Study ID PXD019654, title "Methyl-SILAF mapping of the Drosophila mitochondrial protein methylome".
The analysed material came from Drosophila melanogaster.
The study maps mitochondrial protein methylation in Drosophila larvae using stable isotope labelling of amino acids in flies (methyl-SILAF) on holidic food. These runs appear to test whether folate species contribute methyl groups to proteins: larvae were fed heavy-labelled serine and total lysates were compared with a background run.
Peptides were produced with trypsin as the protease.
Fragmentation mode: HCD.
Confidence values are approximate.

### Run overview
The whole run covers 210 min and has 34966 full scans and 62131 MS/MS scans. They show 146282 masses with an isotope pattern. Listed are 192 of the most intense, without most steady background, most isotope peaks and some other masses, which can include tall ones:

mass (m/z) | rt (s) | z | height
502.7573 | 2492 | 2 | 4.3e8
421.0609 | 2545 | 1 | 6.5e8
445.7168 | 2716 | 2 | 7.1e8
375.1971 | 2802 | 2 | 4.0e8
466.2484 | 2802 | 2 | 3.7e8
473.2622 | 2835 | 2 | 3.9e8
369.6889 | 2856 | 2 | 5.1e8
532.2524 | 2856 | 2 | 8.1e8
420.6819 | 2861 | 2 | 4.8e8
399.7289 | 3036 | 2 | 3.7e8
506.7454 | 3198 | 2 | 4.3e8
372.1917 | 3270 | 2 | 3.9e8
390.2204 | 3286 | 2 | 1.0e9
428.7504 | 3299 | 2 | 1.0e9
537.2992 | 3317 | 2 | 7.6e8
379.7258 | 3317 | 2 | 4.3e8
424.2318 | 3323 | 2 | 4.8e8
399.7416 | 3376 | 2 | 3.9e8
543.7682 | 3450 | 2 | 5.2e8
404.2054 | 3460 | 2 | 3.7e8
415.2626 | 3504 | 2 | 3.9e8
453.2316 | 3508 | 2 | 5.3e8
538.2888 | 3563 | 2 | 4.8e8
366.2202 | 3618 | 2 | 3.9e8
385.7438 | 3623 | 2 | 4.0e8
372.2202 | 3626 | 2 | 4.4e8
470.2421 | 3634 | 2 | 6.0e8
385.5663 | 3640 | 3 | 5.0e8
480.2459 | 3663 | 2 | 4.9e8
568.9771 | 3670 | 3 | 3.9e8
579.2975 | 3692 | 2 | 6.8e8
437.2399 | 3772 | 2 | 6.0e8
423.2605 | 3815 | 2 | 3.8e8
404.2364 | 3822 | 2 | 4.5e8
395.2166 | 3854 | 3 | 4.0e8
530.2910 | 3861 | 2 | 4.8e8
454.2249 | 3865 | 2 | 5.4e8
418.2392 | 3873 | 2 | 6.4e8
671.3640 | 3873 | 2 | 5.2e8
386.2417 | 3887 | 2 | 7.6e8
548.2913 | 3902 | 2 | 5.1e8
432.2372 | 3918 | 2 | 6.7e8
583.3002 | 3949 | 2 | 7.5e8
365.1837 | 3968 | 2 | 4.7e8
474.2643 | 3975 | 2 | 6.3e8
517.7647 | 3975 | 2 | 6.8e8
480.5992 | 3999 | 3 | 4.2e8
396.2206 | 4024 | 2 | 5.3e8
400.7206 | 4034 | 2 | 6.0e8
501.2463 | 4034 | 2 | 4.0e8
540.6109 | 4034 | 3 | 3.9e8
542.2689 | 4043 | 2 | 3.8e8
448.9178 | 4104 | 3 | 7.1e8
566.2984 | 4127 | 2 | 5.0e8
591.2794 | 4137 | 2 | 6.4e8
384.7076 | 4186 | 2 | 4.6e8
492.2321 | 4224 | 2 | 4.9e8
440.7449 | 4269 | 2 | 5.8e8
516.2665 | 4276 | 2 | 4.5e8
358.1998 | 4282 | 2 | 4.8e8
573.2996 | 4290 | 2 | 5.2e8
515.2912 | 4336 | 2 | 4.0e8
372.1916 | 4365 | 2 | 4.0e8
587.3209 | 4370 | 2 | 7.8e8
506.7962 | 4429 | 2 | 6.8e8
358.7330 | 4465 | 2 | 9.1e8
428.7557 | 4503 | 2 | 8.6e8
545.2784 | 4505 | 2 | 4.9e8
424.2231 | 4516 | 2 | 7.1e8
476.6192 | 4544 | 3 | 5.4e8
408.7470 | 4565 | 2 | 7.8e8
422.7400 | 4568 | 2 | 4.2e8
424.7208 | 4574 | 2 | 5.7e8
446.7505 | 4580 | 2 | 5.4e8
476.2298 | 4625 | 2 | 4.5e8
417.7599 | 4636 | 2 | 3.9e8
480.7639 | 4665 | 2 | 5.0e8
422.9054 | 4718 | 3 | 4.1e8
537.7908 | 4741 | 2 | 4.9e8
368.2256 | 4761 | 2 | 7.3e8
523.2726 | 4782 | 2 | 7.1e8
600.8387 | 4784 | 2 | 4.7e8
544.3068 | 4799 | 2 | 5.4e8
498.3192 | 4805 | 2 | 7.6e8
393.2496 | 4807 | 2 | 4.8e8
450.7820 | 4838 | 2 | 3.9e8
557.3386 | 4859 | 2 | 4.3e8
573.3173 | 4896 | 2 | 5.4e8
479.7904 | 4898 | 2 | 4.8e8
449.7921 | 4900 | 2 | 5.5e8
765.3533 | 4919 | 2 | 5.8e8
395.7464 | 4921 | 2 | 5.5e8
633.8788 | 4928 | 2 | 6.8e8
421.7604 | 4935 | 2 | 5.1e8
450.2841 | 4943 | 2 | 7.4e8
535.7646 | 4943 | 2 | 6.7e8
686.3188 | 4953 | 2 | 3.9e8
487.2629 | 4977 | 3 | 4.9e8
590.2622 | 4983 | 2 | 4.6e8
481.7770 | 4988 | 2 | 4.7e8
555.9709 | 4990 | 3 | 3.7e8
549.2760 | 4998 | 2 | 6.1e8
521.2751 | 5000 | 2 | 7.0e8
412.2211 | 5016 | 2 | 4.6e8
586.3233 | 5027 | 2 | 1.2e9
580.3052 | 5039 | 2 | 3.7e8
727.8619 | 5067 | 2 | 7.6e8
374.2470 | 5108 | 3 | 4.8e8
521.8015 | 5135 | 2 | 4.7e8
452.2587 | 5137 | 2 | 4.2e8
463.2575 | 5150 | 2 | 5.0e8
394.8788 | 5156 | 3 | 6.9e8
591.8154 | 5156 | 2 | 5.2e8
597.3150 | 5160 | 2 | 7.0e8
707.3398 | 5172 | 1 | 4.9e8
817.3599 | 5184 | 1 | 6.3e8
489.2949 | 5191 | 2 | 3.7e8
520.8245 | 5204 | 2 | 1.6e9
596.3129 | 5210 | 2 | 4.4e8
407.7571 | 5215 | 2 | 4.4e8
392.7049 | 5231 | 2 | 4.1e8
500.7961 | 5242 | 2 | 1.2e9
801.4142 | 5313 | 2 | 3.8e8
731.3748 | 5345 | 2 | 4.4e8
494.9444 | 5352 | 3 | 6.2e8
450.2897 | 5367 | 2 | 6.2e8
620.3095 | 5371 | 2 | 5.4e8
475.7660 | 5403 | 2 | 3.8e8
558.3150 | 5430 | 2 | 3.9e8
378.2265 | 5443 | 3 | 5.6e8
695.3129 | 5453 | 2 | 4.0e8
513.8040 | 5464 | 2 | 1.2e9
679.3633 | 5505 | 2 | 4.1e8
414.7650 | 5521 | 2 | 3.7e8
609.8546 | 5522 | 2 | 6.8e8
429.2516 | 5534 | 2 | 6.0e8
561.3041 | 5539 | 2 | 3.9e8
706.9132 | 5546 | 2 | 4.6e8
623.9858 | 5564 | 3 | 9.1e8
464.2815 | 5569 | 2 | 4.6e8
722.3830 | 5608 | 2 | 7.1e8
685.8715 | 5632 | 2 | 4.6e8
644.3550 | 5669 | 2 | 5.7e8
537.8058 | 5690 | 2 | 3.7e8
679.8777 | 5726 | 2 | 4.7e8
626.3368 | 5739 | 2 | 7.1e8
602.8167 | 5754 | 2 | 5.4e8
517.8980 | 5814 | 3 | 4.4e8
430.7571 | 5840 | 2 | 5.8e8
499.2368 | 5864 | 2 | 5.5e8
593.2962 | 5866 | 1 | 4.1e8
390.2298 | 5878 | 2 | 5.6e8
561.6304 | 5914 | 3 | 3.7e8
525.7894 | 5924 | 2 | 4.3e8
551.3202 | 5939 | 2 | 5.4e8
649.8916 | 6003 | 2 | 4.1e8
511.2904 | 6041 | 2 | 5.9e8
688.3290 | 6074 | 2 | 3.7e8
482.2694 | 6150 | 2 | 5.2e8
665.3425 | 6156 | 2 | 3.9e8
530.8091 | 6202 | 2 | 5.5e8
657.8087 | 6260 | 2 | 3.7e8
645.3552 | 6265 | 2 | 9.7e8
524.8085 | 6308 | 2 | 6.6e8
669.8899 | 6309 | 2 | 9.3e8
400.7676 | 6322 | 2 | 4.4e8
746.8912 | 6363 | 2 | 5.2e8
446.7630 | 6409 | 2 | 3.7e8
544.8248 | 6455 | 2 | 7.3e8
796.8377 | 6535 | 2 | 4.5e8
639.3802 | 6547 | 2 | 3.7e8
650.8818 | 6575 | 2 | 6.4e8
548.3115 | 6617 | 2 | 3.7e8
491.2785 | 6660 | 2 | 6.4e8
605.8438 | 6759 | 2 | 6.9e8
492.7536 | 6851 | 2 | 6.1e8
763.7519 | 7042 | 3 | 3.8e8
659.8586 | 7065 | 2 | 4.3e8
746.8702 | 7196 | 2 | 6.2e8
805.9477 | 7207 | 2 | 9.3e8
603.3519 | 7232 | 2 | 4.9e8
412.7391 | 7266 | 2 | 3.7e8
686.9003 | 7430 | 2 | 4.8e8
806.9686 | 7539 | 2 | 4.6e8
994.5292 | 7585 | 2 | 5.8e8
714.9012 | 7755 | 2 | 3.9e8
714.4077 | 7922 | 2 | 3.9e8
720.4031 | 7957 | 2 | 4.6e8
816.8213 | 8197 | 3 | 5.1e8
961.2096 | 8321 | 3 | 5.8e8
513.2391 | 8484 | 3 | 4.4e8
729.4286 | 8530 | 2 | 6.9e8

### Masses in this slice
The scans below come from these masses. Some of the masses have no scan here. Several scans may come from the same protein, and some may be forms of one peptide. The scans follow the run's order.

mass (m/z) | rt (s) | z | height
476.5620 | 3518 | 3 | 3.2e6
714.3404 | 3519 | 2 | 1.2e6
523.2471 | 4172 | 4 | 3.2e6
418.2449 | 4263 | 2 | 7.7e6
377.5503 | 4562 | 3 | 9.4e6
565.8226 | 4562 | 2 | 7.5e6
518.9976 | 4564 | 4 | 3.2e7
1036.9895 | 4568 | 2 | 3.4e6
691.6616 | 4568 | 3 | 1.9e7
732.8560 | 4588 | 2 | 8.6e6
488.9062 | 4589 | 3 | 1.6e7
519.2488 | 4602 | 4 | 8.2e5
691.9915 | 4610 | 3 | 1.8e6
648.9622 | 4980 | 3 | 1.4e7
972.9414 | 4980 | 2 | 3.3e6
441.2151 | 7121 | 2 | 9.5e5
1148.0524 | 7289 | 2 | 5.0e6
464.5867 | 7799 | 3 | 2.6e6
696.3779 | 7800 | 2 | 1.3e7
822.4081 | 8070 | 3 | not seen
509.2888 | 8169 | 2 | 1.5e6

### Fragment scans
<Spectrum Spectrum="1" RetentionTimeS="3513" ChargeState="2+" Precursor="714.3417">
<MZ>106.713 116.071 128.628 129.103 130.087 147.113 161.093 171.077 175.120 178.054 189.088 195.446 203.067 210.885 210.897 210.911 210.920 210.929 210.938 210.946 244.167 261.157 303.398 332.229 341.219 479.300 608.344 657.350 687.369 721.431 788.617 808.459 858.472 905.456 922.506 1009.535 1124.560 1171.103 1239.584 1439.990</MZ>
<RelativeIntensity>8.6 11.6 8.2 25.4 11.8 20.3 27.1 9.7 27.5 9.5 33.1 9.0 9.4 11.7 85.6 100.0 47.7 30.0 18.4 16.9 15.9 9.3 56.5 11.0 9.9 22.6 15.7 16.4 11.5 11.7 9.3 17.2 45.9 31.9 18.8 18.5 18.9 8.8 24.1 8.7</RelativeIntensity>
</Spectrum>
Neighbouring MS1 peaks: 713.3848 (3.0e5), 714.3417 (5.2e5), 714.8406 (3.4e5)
Peptide call: TSDDSNSIEFGKK (99%)
Assignments: 147.113 = y1 | 332.229 = y3 | 479.300 = y4 | 608.344 = y5 | 721.431 = y6 | 808.459 = y7 | 922.506 = y8 | 1009.535 = y9 | 1124.560 = y10 | 1239.584 = y11 | 189.088 = b2 | 129.103 = y1-H2O | 130.087 = y1-NH3 | 171.077 = b2-H2O | 161.093 = a2

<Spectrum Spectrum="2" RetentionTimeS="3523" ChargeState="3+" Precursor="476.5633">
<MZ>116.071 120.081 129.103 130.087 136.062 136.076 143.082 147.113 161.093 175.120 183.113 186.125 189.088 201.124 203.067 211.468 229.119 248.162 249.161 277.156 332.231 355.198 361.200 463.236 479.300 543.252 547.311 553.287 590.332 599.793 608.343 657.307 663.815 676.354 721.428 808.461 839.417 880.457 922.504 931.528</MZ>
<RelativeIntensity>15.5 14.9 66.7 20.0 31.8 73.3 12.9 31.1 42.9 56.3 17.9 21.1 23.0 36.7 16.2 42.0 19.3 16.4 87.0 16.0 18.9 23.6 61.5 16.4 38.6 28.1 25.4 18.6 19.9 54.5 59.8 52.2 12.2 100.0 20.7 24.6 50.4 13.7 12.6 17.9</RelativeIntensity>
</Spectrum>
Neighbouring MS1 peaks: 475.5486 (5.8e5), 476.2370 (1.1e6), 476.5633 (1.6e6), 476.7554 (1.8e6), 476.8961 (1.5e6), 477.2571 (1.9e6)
Same neutral mass as scan 1, at another charge and at about the same time. The peaks in common include scan 1's b2, y1, y3, y4, y5, y6, y7 and y8.
Peptide call: TSDDSNSIEFGKK (99%)
Assignments: 147.113 = y1 | 332.231 = y3 | 479.300 = y4 | 608.343 = y5 | 721.428 = y6 | 808.461 = y7 | 922.504 = y8 | 663.815 = y12^2 | 189.088 = b2 | 129.103 = y1-H2O | 130.087 = y1-NH3 | 590.332 = y5-H2O | 161.093 = a2 | 120.081 = immonium F

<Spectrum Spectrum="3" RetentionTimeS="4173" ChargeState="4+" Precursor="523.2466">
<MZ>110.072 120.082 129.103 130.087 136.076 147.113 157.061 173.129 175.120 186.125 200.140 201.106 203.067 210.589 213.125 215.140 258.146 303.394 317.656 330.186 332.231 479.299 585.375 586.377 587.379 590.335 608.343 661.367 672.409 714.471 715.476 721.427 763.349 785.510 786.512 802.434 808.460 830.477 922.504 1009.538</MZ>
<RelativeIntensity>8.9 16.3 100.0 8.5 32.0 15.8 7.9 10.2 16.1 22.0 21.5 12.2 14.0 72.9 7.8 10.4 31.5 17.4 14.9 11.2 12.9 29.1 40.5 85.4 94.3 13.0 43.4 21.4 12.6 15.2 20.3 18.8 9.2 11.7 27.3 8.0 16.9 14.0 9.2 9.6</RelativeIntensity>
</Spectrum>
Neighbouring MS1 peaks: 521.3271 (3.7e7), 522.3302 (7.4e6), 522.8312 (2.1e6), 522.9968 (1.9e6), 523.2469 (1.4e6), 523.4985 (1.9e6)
Peptide call: LM(ox)HTYTSDDSNSIEFGKK picked at isotope +1 (98%)
Assignments: 147.113 = y1 | 332.231 = y3 | 479.299 = y4 | 608.343 = y5 | 721.427 = y6 | 808.460 = y7 | 922.504 = y8 | 1009.538 = y9 | 763.349 = b6 | 129.103 = y1-H2O | 130.087 = y1-NH3 | 590.335 = y5-H2O | 110.072 = immonium H | 120.082 = immonium F | 136.076 = immonium Y

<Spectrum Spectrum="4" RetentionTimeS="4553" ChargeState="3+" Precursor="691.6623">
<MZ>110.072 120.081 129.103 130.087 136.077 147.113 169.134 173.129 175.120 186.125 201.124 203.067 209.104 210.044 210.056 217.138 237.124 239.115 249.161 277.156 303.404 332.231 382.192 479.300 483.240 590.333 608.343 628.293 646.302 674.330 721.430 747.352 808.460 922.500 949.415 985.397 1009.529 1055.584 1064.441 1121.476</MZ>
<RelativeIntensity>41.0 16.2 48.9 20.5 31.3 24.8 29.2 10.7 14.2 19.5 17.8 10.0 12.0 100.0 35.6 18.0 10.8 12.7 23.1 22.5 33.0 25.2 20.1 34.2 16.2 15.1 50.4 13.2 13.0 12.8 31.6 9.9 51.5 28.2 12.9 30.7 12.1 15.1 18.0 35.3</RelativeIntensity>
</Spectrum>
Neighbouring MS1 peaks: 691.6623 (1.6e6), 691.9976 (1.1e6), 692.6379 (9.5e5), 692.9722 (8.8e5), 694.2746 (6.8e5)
Against scan 1, the neutral mass is about 645.30 Da heavier. Shared peaks include scan 1's y1, y3, y4, y5, y6, y7, y8 and y9.
Peptide call: LMHTYTSDDSNSIEFGKK (99%)
Assignments: 147.113 = y1 | 332.231 = y3 | 479.300 = y4 | 608.343 = y5 | 721.430 = y6 | 808.460 = y7 | 922.500 = y8 | 1009.529 = y9 | 382.192 = b3 | 483.240 = b4 | 646.302 = b5 | 747.352 = b6 | 949.415 = b8 | 1064.441 = b9 | 129.103 = y1-H2O | 130.087 = y1-NH3 | 590.333 = y5-H2O | 628.293 = b5-H2O | 217.138 = a2 | 173.129 = internal SI-CO | 186.125 = internal GK | 201.124 = internal SI | 203.067 = internal SD | 239.115 = internal HT | 110.072 = immonium H | 120.081 = immonium F | 136.077 = immonium Y

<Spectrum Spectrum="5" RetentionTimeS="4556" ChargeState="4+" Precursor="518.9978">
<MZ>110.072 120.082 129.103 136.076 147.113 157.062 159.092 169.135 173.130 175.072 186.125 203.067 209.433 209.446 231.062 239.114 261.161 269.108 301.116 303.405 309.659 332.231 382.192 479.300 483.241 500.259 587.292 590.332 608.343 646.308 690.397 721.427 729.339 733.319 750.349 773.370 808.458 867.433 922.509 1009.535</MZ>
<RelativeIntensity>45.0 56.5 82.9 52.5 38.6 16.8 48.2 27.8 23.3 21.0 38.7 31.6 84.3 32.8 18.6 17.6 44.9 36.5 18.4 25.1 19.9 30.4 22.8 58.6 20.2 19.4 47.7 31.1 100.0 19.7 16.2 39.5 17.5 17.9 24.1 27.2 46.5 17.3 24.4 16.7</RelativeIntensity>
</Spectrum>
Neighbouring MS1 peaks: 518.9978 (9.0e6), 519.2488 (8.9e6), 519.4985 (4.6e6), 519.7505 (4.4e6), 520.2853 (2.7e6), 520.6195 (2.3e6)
Same neutral mass as scan 4, in a different charge state and at about the same time. The peaks in common include scan 4's y1, y3, y4, y5, y6, y7, y8 and y9.
Peptide call: LMHTYTSDDSNSIEFGKK (99%)
Assignments: 147.113 = y1 | 332.231 = y3 | 479.300 = y4 | 608.343 = y5 | 721.427 = y6 | 808.458 = y7 | 922.509 = y8 | 1009.535 = y9 | 382.192 = b3 | 483.241 = b4 | 646.308 = b5 | 733.319 = b13^2 | 129.103 = y1-H2O | 590.332 = y5-H2O | 729.339 = b6-H2O | 175.072 = internal SD-CO | 186.125 = internal GK | 203.067 = internal SD | 231.062 = internal DD | 239.114 = internal HT | 269.108 = internal MH | 110.072 = immonium H | 120.082 = immonium F | 136.076 = immonium Y

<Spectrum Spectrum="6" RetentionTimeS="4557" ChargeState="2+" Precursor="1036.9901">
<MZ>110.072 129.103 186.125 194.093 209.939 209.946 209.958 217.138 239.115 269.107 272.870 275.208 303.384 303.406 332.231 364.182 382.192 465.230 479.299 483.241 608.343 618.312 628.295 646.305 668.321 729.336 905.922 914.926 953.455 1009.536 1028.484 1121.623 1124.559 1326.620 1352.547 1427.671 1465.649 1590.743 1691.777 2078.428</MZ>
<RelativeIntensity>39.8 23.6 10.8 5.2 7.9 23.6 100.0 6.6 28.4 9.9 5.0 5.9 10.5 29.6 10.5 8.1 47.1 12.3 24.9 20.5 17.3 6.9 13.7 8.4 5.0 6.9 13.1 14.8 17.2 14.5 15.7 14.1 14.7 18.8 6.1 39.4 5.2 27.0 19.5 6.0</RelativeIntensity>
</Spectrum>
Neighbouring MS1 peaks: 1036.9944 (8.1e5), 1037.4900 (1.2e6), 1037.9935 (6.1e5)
The same neutral mass as scan 4, in a different charge state and at about the same time. Recurring here: that scan's b3, b4, b5, y3, y4, y5 and y9.
Peptide call: LMHTYTSDDSNSIEFGKK (99%)
Assignments: 275.208 = y2 | 332.231 = y3 | 479.299 = y4 | 608.343 = y5 | 1009.536 = y9 | 1124.559 = y10 | 1326.620 = y12 | 1427.671 = y13 | 1590.743 = y14 | 1691.777 = y15 | 914.926 = y16^2 | 382.192 = b3 | 483.241 = b4 | 646.305 = b5 | 1352.547 = b12 | 129.103 = y1-H2O | 905.922 = y16-H2O^2 | 364.182 = b3-H2O | 465.230 = b4-H2O | 628.295 = b5-H2O | 729.336 = b6-H2O | 217.138 = a2 | 618.312 = a5 | 186.125 = internal GK | 239.115 = internal HT | 269.107 = internal MH | 110.072 = immonium H

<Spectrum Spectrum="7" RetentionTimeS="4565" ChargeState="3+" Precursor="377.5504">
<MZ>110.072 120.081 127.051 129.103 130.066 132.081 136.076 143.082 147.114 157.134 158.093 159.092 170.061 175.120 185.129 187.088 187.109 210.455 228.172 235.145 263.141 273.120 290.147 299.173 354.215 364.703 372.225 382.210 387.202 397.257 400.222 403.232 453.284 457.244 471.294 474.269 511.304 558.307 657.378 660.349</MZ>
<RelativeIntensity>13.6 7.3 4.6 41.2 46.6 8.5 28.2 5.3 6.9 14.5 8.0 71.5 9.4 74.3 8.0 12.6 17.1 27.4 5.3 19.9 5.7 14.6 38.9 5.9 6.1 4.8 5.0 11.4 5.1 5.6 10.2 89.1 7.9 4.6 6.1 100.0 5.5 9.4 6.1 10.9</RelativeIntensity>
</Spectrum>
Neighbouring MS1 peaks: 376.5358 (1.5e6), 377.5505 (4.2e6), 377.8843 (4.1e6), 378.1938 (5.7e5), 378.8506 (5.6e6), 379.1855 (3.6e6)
Peptide call: VKAATWALDR (98%)
Assignments: 175.120 = y1 | 290.147 = y2 | 403.232 = y3 | 474.269 = y4 | 660.349 = y5 | 228.172 = b2 | 471.294 = b5 | 657.378 = b6 | 158.093 = y1-NH3 | 273.120 = y2-NH3 | 457.244 = y4-NH3 | 453.284 = b5-H2O | 143.082 = internal AA | 157.134 = internal AL-CO | 185.129 = internal AL | 372.225 = internal KAAT | 159.092 = immonium W

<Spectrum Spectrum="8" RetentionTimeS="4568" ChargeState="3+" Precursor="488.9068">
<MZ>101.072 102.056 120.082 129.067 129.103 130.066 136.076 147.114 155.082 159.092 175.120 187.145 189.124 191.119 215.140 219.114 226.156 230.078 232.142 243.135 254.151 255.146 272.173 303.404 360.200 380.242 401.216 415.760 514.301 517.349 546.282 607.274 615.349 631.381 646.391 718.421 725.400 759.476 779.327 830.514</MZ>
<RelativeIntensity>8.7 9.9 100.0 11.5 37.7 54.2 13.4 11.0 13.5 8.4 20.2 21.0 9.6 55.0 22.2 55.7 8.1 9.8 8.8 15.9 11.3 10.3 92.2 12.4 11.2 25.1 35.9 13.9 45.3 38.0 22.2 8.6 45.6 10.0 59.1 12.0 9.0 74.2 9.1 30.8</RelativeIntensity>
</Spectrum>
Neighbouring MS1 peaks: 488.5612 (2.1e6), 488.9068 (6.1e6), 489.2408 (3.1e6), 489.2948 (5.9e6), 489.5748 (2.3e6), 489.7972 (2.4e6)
Peptide call: DSKEFDGATLEPR (99%)
Assignments: 175.120 = y1 | 272.173 = y2 | 401.216 = y3 | 514.301 = y4 | 615.349 = y5 | 607.274 = b5 | 779.327 = b7 | 255.146 = y2-NH3 | 725.400 = y7-H2O | 102.056 = immonium E | 120.082 = immonium F

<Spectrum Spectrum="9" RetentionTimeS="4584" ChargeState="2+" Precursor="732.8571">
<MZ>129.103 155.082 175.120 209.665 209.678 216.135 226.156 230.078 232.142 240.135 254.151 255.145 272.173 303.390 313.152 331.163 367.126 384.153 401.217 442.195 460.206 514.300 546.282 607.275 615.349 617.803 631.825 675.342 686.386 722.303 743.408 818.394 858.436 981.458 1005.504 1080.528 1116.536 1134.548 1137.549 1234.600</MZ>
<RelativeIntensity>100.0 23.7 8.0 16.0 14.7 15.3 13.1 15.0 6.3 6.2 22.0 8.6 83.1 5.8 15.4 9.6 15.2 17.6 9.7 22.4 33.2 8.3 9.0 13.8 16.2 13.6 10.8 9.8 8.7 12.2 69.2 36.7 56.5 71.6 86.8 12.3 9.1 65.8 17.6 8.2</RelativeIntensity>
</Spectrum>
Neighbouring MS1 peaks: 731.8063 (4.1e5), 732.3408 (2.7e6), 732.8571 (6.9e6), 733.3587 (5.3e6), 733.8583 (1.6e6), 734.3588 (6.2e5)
The same neutral mass as scan 8, in a different charge state and at about the same time. Shared peaks include that scan's b5, y1, y2, y3, y4 and y5.
Peptide call: DSKEFDGATLEPR (99%)
Assignments: 175.120 = y1 | 272.173 = y2 | 401.217 = y3 | 514.300 = y4 | 615.349 = y5 | 686.386 = y6 | 743.408 = y7 | 858.436 = y8 | 1005.504 = y9 | 1134.548 = y10 | 631.825 = y11^2 | 675.342 = y12^2 | 331.163 = b3 | 460.206 = b4 | 607.275 = b5 | 722.303 = b6 | 255.145 = y2-NH3 | 1116.536 = y10-H2O | 313.152 = b3-H2O | 442.195 = b4-H2O | 216.135 = internal SK
Further peaks fit a co-eluting peptide: DNPGVYSGQWQGR, 2+, precursor 732.34. Ions: 230.078 = b2 | 232.142 = y2 | 384.153 = b4 | 546.282 = y4 | 818.394 = y7 | 981.458 = y8 | 1080.528 = y9 | 1137.549 = y10 | 1234.600 = y11

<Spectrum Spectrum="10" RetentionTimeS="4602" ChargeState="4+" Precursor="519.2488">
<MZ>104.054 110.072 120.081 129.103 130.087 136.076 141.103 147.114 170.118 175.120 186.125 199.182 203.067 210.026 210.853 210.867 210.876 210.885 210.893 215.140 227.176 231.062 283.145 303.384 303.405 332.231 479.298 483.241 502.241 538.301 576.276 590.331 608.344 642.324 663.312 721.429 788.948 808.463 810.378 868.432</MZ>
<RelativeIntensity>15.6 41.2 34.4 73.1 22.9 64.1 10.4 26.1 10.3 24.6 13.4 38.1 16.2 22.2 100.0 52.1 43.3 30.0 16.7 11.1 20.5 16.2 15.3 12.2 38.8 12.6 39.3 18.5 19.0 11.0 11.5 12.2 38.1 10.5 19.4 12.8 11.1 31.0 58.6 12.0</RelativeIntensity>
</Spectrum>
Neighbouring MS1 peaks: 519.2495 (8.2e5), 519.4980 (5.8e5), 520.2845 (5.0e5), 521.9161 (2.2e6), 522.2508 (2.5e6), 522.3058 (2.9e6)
Peptide call: LMHTYTSDDSNSIEFGKK picked at isotope +1 (90%)
Assignments: 147.114 = y1 | 332.231 = y3 | 479.298 = y4 | 608.344 = y5 | 721.429 = y6 | 808.463 = y7 | 483.241 = b4 | 129.103 = y1-H2O | 130.087 = y1-NH3 | 590.331 = y5-H2O | 104.054 = immonium M | 110.072 = immonium H | 120.081 = immonium F | 136.076 = immonium Y

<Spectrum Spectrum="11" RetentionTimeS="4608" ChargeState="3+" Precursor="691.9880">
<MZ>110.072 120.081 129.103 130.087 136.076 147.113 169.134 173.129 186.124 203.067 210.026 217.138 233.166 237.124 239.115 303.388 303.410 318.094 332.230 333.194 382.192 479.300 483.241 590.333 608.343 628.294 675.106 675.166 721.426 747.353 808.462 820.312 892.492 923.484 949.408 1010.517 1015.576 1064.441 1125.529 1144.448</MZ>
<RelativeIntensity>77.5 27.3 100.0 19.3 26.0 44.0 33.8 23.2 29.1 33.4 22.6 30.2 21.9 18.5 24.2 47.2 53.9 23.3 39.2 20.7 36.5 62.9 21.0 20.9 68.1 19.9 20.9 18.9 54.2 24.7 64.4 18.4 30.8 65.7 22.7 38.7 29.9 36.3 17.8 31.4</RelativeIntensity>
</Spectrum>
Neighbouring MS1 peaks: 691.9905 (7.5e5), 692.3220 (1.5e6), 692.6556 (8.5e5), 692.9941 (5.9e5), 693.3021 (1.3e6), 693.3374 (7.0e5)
Compared with scan 6, this peptide measures about 0.98 Da heavier. The peaks in common include scan 6's b3, b4, y3, y4 and y5. Shifted by that mass: that scan's y9 to 1010.517.
Peptide call: LMHTYTSDDSN(deam)SIEFGKK (98%)
Assignments: 147.113 = y1 | 332.230 = y3 | 479.300 = y4 | 608.343 = y5 | 721.426 = y6 | 808.462 = y7 | 923.484 = y8 | 1010.517 = y9 | 382.192 = b3 | 483.241 = b4 | 747.353 = b6 | 949.408 = b8 | 1064.441 = b9 | 129.103 = y1-H2O | 130.087 = y1-NH3 | 590.333 = y5-H2O | 628.294 = b5-H2O | 217.138 = a2 | 186.124 = internal GK | 203.067 = internal SD | 239.115 = internal HT | 318.094 = internal SDD | 333.194 = internal FGK | 110.072 = immonium H | 120.081 = immonium F | 136.076 = immonium Y

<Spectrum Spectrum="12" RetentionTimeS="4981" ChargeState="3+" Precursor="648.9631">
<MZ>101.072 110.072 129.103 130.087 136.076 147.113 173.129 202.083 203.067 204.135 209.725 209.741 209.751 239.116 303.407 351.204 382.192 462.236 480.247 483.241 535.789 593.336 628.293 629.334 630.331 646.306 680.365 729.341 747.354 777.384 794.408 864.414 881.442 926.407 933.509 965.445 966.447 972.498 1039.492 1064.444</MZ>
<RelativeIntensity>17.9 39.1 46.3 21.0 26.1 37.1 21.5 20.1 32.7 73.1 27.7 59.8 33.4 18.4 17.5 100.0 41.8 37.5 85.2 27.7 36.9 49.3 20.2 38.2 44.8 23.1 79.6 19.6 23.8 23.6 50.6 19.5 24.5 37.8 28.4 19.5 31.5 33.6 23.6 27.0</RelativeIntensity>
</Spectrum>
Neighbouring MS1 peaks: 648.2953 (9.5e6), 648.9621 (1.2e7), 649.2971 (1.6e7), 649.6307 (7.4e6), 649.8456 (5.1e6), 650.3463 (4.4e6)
Against scan 5, the neutral mass is about 128.09 Da lighter. The peaks in common include scan 5's b3, b4, b5 and y1. Moved by the same mass: scan 5's y3 to 204.135 (y2 here), y4 to 351.204 (y3 here), y5 to 480.247 (y4 here), y6 to 593.336 (y5 here), y7 to 680.365 (y6 here).
Peptide call: LMHTYTSDDSNSIEFGK (99%)
Assignments: 147.113 = y1 | 204.135 = y2 | 351.204 = y3 | 480.247 = y4 | 593.336 = y5 | 680.365 = y6 | 794.408 = y7 | 881.442 = y8 | 382.192 = b3 | 483.241 = b4 | 646.306 = b5 | 747.354 = b6 | 1064.444 = b9 | 129.103 = y1-H2O | 130.087 = y1-NH3 | 462.236 = y4-H2O | 777.384 = y7-NH3 | 864.414 = y8-NH3 | 628.293 = b5-H2O | 729.341 = b6-H2O | 202.083 = internal SN | 203.067 = internal SD | 239.116 = internal HT | 110.072 = immonium H | 136.076 = immonium Y

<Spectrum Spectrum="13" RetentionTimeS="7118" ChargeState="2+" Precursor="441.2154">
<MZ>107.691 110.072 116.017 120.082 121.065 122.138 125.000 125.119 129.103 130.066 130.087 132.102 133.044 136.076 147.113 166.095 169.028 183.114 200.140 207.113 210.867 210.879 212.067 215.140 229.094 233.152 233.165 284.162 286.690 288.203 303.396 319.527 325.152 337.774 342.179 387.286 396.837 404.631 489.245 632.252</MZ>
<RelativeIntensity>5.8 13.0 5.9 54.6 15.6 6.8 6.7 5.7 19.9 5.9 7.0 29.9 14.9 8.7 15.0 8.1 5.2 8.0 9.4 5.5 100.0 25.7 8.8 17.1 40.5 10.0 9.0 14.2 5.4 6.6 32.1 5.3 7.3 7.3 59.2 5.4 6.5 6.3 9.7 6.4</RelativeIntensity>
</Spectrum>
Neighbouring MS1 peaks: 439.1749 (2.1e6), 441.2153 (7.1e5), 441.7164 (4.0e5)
Peptide call: NNLFC(cam)TL (98%)
Assignments: 132.102 = y1 | 233.152 = y2 | 229.094 = b2 | 342.179 = b3 | 489.245 = b4 | 215.140 = y2-H2O | 212.067 = b2-NH3 | 325.152 = b3-NH3 | 632.252 = b5-NH3 | 120.082 = immonium F | 133.044 = immonium C(cam)

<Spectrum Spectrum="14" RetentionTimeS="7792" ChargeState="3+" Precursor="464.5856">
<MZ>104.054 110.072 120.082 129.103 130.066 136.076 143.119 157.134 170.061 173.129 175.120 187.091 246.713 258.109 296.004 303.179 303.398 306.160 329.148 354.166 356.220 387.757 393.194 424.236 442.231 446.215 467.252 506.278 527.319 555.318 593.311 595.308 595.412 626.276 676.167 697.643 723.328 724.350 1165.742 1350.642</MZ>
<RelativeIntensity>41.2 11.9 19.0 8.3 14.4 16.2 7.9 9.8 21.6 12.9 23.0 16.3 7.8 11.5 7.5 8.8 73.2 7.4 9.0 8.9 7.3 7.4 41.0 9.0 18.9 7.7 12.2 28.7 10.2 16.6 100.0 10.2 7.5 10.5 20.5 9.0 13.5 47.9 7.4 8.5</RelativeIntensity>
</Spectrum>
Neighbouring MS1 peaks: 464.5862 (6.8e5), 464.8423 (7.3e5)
Peptide call: LAQELLMSLSMR (99%)
Assignments: 175.120 = y1 | 306.160 = y2 | 393.194 = y3 | 506.278 = y4 | 593.311 = y5 | 724.350 = y6 | 442.231 = b4 | 555.318 = b5 | 354.166 = y6-NH3^2 | 467.252 = y8-NH3^2 | 595.308 = y10-H2O^2 | 157.134 = a2 | 527.319 = a5 | 258.109 = internal QE | 329.148 = internal AQE | 356.220 = internal ELL | 104.054 = immonium M

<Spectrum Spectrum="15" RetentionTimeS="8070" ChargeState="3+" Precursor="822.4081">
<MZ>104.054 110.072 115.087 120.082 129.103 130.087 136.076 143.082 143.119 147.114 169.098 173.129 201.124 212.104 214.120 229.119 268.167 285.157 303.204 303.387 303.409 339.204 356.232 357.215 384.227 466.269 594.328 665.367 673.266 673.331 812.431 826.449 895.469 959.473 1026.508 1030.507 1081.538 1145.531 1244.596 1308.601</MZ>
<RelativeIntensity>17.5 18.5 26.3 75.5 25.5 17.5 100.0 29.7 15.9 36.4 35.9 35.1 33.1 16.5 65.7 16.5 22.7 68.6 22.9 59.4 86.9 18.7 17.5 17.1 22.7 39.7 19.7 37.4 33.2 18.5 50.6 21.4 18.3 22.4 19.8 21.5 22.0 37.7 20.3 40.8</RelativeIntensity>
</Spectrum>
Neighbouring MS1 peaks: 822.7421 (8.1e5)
Peptide call: AAAAVGQSGLMSLYDAM(ox)FAQYGVK (90%)
Assignments: 147.114 = y1 | 303.204 = y3 | 466.269 = y4 | 594.328 = y5 | 665.367 = y6 | 812.431 = y7 | 959.473 = y8 | 1030.507 = y9 | 1145.531 = y10 | 1308.601 = y11 | 143.082 = b2 | 214.120 = b3 | 285.157 = b4 | 384.227 = b5 | 826.449 = b10 | 129.103 = y1-H2O | 130.087 = y1-NH3 | 895.469 = y8-CH4SO | 1081.538 = y10-CH4SO | 1244.596 = y11-CH4SO | 1026.508 = b12-H2O | 115.087 = a2 | 356.232 = a5 | 173.129 = internal SL-CO | 201.124 = internal SL | 104.054 = immonium M | 120.082 = immonium F | 136.076 = immonium Y

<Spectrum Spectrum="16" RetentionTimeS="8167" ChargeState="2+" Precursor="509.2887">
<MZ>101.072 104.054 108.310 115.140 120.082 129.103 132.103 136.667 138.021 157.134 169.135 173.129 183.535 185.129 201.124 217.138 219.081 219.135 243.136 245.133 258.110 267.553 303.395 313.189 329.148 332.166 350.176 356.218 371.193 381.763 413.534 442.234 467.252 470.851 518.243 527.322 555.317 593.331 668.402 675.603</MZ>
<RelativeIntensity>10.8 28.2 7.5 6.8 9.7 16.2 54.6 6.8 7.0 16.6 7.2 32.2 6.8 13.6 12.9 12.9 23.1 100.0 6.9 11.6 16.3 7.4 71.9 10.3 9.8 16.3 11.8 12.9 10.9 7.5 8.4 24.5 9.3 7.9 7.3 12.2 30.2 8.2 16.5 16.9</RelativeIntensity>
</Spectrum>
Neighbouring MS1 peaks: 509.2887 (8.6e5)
Relative to scan 14, this peptide measures about 374.17 Da lighter. The peaks in common include scan 14's b4 and b5. Moved by the same mass: scan 14's y4 to 132.103 (y1 here), y5 to 219.135 (y2 here), y6 to 350.176 (y3 here).
Peptide call: LAQELLMSL (99%)
Assignments: 132.103 = y1 | 219.135 = y2 | 350.176 = y3 | 185.129 = b2 | 313.189 = b3 | 442.234 = b4 | 555.317 = b5 | 668.402 = b6 | 201.124 = y2-H2O | 332.166 = y3-H2O | 157.134 = a2 | 527.322 = a5 | 217.138 = internal LM-CO | 219.081 = internal MS | 243.136 = internal EL | 245.133 = internal LM | 258.110 = internal QE | 329.148 = internal AQE | 356.218 = internal ELL | 371.193 = internal QEL | 101.072 = immonium Q | 104.054 = immonium M

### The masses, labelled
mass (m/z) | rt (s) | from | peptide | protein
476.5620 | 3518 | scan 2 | TSDDSNSIEFGKK | P5CS
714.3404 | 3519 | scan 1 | TSDDSNSIEFGKK | P5CS
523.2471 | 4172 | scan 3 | LM(ox)HTYTSDDSNSIEFGKK picked at isotope +1 | P5CS
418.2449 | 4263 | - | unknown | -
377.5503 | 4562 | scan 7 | VKAATWALDR | P5CS
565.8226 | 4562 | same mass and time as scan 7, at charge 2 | VKAATWALDR | P5CS
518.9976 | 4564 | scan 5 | LMHTYTSDDSNSIEFGKK | P5CS
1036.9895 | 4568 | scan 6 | LMHTYTSDDSNSIEFGKK | P5CS
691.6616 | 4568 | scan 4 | LMHTYTSDDSNSIEFGKK | P5CS
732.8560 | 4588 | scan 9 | DSKEFDGATLEPR | P5CS
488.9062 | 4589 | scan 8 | DSKEFDGATLEPR | P5CS
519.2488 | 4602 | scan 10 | LMHTYTSDDSNSIEFGKK picked at isotope +1 | P5CS
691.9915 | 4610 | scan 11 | LMHTYTSDDSN(deam)SIEFGKK | P5CS
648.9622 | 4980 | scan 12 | LMHTYTSDDSNSIEFGK | P5CS
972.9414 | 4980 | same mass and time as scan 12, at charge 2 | LMHTYTSDDSNSIEFGK | P5CS
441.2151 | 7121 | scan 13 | NNLFC(cam)TL | P5CS
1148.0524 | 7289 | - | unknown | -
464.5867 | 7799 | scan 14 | LAQELLMSLSMR | P5CS
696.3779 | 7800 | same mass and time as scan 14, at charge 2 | LAQELLMSLSMR | P5CS
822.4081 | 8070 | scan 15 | AAAAVGQSGLMSLYDAM(ox)FAQYGVK | P5CS
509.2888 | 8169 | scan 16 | LAQELLMSL | P5CS

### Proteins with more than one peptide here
- Scans 1, 2, 3, 4, 5, 6, 7, 8, 9, 10, 11, 12, 13, 14, 15 and 16: 9 peptides of Delta-1-pyrroline-5-carboxylate synthase (P5CS, Q9VNW6). These scans cover residues 113-124, 131-167, 185-191, 270-287 and 299-308 of its 776 residues.